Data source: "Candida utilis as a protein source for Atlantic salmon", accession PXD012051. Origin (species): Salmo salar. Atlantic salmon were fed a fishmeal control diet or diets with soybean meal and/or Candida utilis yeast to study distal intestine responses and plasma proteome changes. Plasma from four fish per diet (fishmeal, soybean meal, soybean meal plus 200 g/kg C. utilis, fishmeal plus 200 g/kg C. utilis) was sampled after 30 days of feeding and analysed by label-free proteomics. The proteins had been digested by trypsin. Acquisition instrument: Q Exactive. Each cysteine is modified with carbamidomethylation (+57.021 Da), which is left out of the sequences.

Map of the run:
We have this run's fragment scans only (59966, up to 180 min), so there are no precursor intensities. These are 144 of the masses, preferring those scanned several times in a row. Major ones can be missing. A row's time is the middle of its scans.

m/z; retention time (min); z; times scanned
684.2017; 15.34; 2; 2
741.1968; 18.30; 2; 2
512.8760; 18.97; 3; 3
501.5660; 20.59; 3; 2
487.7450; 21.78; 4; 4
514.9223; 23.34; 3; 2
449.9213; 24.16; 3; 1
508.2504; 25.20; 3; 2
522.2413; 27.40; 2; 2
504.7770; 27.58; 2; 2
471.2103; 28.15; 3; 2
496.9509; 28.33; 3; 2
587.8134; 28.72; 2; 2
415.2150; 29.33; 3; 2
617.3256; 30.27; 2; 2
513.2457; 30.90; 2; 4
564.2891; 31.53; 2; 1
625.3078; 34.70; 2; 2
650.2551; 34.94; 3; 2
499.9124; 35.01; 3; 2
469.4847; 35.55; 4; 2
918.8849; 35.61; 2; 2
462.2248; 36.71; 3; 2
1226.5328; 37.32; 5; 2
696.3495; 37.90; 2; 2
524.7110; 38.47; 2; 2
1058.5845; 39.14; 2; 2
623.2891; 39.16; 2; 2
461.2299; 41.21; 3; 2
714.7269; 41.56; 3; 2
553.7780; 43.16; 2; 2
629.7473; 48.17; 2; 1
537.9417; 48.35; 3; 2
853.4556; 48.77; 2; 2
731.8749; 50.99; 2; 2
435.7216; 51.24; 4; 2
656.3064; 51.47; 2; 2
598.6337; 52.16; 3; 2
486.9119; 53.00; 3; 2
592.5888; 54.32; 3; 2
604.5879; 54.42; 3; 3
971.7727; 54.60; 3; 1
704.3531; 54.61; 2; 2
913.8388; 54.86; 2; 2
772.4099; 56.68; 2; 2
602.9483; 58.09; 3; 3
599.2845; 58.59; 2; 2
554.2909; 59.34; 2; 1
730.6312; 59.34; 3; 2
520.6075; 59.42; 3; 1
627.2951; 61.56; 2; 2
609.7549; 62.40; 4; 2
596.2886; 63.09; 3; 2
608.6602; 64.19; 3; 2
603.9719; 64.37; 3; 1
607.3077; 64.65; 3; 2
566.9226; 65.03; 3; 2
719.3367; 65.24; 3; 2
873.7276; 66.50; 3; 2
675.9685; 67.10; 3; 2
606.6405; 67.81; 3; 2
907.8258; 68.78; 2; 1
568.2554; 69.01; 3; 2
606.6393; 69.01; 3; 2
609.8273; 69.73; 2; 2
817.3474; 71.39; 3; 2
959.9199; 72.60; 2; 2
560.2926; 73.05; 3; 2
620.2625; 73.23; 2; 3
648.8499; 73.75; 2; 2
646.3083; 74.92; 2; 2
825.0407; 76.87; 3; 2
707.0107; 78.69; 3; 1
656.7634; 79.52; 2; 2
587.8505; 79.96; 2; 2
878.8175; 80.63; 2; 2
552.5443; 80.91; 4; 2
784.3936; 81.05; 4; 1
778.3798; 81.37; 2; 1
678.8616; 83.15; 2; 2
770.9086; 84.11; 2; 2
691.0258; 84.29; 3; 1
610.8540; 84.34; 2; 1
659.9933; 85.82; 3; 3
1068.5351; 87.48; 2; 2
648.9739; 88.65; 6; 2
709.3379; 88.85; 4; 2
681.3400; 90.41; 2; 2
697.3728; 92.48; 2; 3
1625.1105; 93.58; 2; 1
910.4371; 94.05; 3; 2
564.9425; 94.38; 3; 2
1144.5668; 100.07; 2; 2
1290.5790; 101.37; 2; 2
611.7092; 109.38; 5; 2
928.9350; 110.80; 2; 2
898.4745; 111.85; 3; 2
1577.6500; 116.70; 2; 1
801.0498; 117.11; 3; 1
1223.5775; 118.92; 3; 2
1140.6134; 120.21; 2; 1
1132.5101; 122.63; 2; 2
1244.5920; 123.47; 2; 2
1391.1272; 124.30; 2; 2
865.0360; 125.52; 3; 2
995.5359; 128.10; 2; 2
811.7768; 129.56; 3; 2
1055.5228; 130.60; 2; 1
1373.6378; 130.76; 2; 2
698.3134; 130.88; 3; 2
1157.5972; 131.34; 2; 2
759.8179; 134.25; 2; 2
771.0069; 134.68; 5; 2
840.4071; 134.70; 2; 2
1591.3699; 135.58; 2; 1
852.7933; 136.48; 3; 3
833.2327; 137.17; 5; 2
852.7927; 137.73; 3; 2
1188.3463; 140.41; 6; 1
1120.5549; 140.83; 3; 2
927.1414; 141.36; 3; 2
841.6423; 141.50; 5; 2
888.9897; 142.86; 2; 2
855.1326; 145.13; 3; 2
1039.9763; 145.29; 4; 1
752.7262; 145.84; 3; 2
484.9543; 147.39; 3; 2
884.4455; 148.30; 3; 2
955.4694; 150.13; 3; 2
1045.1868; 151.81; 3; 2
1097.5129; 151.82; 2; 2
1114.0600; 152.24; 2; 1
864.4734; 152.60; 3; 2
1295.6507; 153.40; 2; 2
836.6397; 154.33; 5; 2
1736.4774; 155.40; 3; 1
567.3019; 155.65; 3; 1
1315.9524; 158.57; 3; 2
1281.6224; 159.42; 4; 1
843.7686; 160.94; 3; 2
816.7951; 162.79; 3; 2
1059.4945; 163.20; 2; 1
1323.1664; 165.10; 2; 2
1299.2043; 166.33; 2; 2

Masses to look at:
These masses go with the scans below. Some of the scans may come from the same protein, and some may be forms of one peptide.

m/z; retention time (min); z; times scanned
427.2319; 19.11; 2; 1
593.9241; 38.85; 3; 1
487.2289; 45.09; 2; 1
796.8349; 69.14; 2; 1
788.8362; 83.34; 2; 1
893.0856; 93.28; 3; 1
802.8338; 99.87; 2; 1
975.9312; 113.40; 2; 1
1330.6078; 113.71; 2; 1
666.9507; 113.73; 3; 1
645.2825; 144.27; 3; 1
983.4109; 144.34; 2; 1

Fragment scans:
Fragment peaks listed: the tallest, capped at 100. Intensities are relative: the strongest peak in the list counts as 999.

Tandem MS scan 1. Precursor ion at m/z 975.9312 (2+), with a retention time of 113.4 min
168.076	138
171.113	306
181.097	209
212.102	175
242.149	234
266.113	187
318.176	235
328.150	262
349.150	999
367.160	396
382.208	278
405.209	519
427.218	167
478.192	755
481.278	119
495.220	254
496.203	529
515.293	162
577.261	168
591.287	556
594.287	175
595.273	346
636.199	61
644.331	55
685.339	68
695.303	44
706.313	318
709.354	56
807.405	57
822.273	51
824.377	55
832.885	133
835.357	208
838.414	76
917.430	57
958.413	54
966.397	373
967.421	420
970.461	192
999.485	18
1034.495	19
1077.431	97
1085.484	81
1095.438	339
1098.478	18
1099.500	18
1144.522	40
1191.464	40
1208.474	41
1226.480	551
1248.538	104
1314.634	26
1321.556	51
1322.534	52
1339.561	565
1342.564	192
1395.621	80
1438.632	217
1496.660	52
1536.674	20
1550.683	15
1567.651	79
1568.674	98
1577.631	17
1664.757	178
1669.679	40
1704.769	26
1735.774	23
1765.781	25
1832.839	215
Ranking: {"QGPTEVLMEMEDWSGNK": 0.99}
Peaks accounted for: y3 (318.176); y4 (405.209); y5 (591.287); y6 (706.313); y7 (835.357); y8 (966.397); y9 (1095.438); y10 (1226.480); y11 (1339.561); y12 (1438.632); y15 (1765.781); y9-H2O (1077.431); y10-H2O (1208.474); y11-H2O (1321.556); y11-NH3 (1322.534); b2-H2O (168.076); b3-NH3 (266.113); b4-NH3 (367.160); b5-H2O (495.220); b5-NH3 (496.203); b6-H2O (594.287); b6-NH3 (595.273); b8-H2O (838.414); b12-H2O (1342.564); precursor-NH3++ (967.421); int(PTE) (328.150); int(PTEV) (427.218)

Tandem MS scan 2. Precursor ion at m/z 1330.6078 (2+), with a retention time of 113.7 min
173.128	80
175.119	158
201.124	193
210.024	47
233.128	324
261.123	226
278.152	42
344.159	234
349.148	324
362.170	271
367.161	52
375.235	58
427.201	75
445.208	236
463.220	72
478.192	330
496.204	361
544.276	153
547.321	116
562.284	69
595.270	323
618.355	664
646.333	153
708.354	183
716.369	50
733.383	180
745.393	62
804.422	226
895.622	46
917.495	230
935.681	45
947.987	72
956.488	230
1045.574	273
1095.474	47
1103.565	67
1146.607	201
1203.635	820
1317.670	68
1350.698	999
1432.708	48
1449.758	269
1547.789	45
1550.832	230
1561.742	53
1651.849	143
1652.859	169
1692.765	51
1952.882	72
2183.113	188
Ranking: {"[-17.0265]-QGPTEVLMEMEDWSGNKVHAQYK": 0.90}
Peaks accounted for: y5 (646.333); y6 (745.393); y11 (1317.670); y12 (1432.708); y13 (1561.742); y14 (1692.765); y16 (1952.882); b4 (367.161); b5 (496.204); b6 (595.270); b7 (708.354); b4-H2O (349.148); b5-H2O (478.192)

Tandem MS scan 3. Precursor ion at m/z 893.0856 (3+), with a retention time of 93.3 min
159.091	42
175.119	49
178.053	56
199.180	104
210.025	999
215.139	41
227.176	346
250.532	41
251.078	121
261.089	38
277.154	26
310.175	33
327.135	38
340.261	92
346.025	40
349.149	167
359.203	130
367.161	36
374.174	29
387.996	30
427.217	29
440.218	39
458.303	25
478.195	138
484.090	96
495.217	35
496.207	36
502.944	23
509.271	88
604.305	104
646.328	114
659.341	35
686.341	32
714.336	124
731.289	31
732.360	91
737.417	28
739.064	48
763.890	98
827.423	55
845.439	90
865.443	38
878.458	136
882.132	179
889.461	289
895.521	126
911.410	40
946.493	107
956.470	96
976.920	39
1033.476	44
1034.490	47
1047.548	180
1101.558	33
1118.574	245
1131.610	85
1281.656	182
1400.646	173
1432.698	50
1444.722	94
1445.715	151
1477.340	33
Ranking: {"QGPTEVLMEMEDWSGNKVHAQYK": 0.90}
Peaks accounted for: y2 (310.175); y4 (509.271); y5 (646.328); y10 (1131.610); y11++ (659.341); y12 (1432.698); y15++ (911.410); y16++ (976.920); y17++ (1033.476); b4-NH3 (367.161); b5-H2O (495.217); b5-NH3 (496.207); imm. W (159.091)

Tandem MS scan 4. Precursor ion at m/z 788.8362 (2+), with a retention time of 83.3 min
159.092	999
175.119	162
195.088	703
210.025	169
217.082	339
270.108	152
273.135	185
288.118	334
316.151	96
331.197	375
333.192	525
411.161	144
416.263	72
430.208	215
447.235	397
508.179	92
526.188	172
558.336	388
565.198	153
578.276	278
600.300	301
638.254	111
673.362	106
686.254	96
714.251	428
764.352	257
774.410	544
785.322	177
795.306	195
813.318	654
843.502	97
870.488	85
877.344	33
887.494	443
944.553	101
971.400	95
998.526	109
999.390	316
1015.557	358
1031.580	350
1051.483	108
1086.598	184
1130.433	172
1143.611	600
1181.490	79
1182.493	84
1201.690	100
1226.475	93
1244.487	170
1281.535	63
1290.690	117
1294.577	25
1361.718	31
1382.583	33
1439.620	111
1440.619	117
Ranking: {"HGTDDGMVWMNWK": 0.99}
Peaks accounted for: y2 (333.192); y3 (447.235); y4 (578.276); y5 (764.352); y8 (1051.483); y10 (1281.535); y11 (1382.583); b2 (195.088); b4 (411.161); b5 (526.188); b7 (714.251); b8 (813.318); b9 (999.390); b10 (1130.433); b11 (1244.487); y3-NH3 (430.208); b5-H2O (508.179); b6-H2O (565.198); b8-H2O (795.306); b11-H2O (1226.475); a7 (686.254); a8 (785.322); a9 (971.400); int(TD) (217.082); imm. W (159.092)

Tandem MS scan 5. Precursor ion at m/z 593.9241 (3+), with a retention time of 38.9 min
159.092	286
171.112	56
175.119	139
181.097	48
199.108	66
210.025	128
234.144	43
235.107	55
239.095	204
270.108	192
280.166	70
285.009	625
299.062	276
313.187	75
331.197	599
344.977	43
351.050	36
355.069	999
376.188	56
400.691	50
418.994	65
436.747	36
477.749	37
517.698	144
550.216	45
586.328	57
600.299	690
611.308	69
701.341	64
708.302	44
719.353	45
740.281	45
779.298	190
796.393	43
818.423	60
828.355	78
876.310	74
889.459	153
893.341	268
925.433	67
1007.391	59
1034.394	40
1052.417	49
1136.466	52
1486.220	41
Ranking: {"YDRDNDNWTPGDPSK": 0.99}
Peaks accounted for: y2 (234.144); y3 (331.197); y6 (600.299); y7 (701.341); b4 (550.216); b6 (779.298); b7 (893.341); y3-H2O (313.187); b7-NH3 (876.310); int(PGD) (270.108); imm. W (159.092)

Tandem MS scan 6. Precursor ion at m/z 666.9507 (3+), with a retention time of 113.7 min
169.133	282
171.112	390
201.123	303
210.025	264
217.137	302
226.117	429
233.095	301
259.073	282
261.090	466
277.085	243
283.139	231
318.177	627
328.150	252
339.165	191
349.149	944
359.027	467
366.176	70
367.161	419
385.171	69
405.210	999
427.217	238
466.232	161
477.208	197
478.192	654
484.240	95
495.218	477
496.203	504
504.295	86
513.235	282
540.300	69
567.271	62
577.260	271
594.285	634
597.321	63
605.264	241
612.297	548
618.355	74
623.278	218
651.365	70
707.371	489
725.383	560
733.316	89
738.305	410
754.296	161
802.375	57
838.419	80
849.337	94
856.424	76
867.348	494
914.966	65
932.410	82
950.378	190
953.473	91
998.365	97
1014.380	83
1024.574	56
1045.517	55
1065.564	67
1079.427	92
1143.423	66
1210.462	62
Against scan 1, this peptide measures about 47.98 Da heavier. The peaks in common include scan 1's y3 and y4. Shifted by that mass: that scan's y8 to 1014.380, y9 to 1143.423.
Ranking: {"QGPTEVLMEM[+15.9949]EDW[+31.9898]SGNK": 0.90}
Peaks accounted for: y3 (318.177); y4 (405.210); y5 (623.278); y6 (738.305); y7 (867.348); y8 (1014.380); y9 (1143.423); b3 (283.139); b5 (513.235); b6 (612.297); b7 (725.383); b8 (856.424); y5-H2O (605.264); y7-H2O (849.337); y9-CH4SO (1079.427); y10-CH4SO (1210.462); b4-H2O (366.176); b4-NH3 (367.161); b5-H2O (495.218); b5-NH3 (496.203); b6-H2O (594.285); b7-H2O (707.371); b8-H2O (838.419); int(ME-CO) (233.095); int(EM[+15.9949]-H2O) (259.073); int(ME) (261.090); int(EM[+15.9949]) (277.085); int(PTE) (328.150); int(GPTE) (385.171); int(PTEV) (427.217); int(PTEVL) (540.300)

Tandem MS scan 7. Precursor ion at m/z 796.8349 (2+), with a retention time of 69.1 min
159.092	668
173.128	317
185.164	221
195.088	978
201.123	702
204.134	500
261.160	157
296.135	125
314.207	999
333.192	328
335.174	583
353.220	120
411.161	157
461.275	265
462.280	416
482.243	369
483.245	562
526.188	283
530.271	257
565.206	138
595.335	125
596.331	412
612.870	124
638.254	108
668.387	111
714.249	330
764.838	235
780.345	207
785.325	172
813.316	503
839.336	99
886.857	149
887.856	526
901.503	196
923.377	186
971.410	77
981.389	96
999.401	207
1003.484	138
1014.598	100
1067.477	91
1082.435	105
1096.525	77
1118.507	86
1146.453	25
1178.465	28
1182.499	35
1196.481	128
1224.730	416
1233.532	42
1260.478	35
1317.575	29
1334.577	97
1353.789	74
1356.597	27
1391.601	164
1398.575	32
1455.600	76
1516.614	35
Against scan 4, this peptide measures about 16.00 Da heavier. The peaks in common include that scan's b2, b4, b5, b7, b8, b9 and y2. Shifted by that mass: that scan's b11 to 1260.478, y5 to 780.345, y8 to 1067.477, y11 to 1398.575.
Ranking: {"HGTDDGMVWM[+15.9949]NWK": 0.99}
Peaks accounted for: y2 (333.192); y5 (780.345); y8 (1067.477); y9 (1182.499); y11 (1398.575); y12 (1455.600); b2 (195.088); b3 (296.135); b4 (411.161); b5 (526.188); b7 (714.249); b8 (813.316); b9 (999.401); b11 (1260.478); y4-CH4SO (530.271); y8-CH4SO (1003.484); y9-CH4SO (1118.507); y10-CH4SO (1233.532); y11-CH4SO (1334.577); y12-CH4SO (1391.601); b6-H2O (565.206); b9-H2O (981.389); b10-CH4SO (1082.435); b11-CH4SO (1196.481); a8 (785.325); precursor-CH4SO++ (764.838); imm. W (159.092)

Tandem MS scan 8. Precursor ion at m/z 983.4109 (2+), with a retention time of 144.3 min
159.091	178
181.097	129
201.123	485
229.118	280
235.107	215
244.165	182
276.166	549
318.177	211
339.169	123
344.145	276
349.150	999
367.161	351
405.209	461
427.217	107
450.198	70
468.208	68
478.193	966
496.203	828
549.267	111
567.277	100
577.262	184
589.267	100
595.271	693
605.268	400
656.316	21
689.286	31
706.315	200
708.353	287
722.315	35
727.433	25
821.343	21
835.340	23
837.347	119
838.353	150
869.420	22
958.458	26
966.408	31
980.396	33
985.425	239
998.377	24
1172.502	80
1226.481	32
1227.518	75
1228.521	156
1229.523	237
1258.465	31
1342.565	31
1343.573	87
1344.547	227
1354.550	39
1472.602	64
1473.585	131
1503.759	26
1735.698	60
Compared with scan 1, this peptide measures about 14.96 Da heavier. Shared peaks include that scan's y3, y4 and y6.
Ranking: {"[-17.0265]-QGPTEVLM[+15.9949]EM[+15.9949]EDWSGNK": 0.90}
Peaks accounted for: y3 (318.177); y4 (405.209); y6 (706.315); y10 (1258.465); b4 (367.161); b5 (496.203); b6 (595.271); b7 (708.353); y6-NH3 (689.286); b4-H2O (349.150); b5-H2O (478.193); b6-H2O (577.262); a4 (339.169); a5 (468.208); a6 (567.277); int(EV-CO) (201.123); int(EV) (229.118); int(PTEV) (427.217); imm. W (159.091)

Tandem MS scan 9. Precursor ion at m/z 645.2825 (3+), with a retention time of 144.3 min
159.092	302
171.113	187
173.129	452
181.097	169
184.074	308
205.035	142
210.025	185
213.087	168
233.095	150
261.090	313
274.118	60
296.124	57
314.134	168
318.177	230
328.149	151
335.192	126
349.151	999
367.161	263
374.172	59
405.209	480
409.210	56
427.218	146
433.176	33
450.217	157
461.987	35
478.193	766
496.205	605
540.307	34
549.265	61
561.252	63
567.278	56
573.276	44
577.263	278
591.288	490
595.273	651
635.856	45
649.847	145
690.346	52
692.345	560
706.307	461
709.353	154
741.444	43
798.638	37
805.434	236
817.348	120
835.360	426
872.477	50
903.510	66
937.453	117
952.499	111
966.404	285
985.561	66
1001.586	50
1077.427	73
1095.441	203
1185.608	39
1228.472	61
Against scan 1, the neutral mass is about 17.02 Da lighter. Recurring here: scan 1's y3, y4, y5, y7, y8 and y9.
Ranking: {"[-17.0265]-QGPTEVLMEMEDWSGNK": 0.99}
Peaks accounted for: y3 (318.177); y4 (405.209); y5 (591.288); y7 (835.360); y8 (966.404); y9 (1095.441); b4 (367.161); b5 (496.205); b6 (595.273); y5-H2O (573.276); y7-H2O (817.348); y9-H2O (1077.427); b4-H2O (349.151); b5-H2O (478.193); b6-H2O (577.263); b7-H2O (690.346); a6 (567.278); int(ME-CO) (233.095); int(ME) (261.090); int(WS) (274.118); int(PTE) (328.149); int(LME) (374.172); int(PTEV) (427.218); int(PTEVL) (540.307); imm. W (159.092)

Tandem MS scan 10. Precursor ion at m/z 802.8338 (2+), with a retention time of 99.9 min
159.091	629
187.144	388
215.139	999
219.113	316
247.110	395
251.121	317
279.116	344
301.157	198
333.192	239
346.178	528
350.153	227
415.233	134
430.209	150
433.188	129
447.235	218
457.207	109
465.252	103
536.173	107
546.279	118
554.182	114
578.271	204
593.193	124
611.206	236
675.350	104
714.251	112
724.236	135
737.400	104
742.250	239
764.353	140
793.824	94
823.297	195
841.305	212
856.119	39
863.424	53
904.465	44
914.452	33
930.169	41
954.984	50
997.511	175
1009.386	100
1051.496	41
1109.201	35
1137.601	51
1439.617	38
Relative to scan 4, this peptide measures about 28.00 Da heavier. Shared peaks include scan 4's y2, y3, y4, y5 and y8. Moved by the same mass: scan 4's b5 to 554.182, b7 to 742.250, b8 to 841.305.
Ranking: {"[+27.9949]-HGTDDGMVWMNWK": 0.85, "something else": 0.15}
Peaks accounted for: y2 (333.192); y3 (447.235); y4 (578.271); y5 (764.353); y6 (863.424); y8 (1051.496); y12 (1439.617); b5 (554.182); b6 (611.206); b7 (742.250); b8 (841.305); y3-NH3 (430.209); b5-H2O (536.173); b6-H2O (593.193); b7-H2O (724.236); b8-H2O (823.297); b9-H2O (1009.386); a7 (714.251); precursor-H2O++ (793.824); imm. W (159.091)

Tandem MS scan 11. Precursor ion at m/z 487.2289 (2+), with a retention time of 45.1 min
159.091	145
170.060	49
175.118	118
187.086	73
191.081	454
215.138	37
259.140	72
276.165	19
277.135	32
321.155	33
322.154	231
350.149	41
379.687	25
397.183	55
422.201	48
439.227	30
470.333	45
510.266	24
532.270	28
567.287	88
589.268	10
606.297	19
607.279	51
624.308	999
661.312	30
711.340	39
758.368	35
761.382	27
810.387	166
Ranking: {"YWGGAYTR": 0.99}
Peaks accounted for: y1 (175.118); y2 (276.165); y3 (439.227); y4 (510.266); y5 (567.287); y6 (624.308); y7 (810.387); b2 (350.149); y2-NH3 (259.140); y3-NH3 (422.201); y6-H2O (606.297); y6-NH3 (607.279); y7-NH3++ (397.183); a2 (322.154); imm. W (159.091)

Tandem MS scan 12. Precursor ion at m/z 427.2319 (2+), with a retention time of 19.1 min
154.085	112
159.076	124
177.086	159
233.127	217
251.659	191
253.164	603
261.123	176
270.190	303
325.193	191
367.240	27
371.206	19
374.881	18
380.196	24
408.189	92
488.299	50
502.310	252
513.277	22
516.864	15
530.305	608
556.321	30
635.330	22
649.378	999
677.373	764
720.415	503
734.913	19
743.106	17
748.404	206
Ranking: {"IRPYFAS": 0.98}
Peaks accounted for: y2 (177.086); b2 (270.190); b3 (367.240); b4 (530.305); b5 (677.373); b6 (748.404); y2-H2O (159.076); b2-NH3 (253.164); b4-NH3 (513.277); a4 (502.310); a5 (649.378); a6 (720.415); int(PY-CO) (233.127); int(PY) (261.123); int(PYF) (408.189)

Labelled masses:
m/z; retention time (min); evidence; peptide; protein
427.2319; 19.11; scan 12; IRPYFAS; Fibrinogen beta chain (A0A1S3NAJ7)
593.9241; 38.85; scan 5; YDRDNDNWTPGDPSK; Fibrinogen beta chain (A0A1S3NAJ7)
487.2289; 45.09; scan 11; YWGGAYTR; Fibrinogen beta chain (A0A1S3NAJ7)
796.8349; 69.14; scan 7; HGTDDGMVWM[+15.9949]NWK; Fibrinogen beta chain (A0A1S3NAJ7)
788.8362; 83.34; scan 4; HGTDDGMVWMNWK; Fibrinogen beta chain (A0A1S3NAJ7)
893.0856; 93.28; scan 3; QGPTEVLMEMEDWSGNKVHAQYK; Fibrinogen beta chain (A0A1S3NAJ7)
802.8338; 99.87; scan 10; [+27.9949]-HGTDDGMVWMNWK; Fibrinogen beta chain (A0A1S3NAJ7)
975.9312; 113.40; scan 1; QGPTEVLMEMEDWSGNK; Fibrinogen beta chain (A0A1S3NAJ7)
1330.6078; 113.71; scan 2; [-17.0265]-QGPTEVLMEMEDWSGNKVHAQYK; Fibrinogen beta chain (A0A1S3NAJ7)
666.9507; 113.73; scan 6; QGPTEVLMEM[+15.9949]EDW[+31.9898]SGNK; Fibrinogen beta chain (A0A1S3NAJ7)
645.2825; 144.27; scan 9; [-17.0265]-QGPTEVLMEMEDWSGNK; Fibrinogen beta chain (A0A1S3NAJ7)
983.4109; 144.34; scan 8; [-17.0265]-QGPTEVLM[+15.9949]EM[+15.9949]EDWSGNK; Fibrinogen beta chain (A0A1S3NAJ7)

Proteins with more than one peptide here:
- Scans 1, 2, 3, 4, 5, 6, 7, 8, 9, 10, 11 and 12: 6 peptides of Fibrinogen beta chain (LOC106578170, A0A1S3NAJ7). These scans cover residues 330-352, 403-417, 442-449, 454-466 and 479-485 of its 486 residues.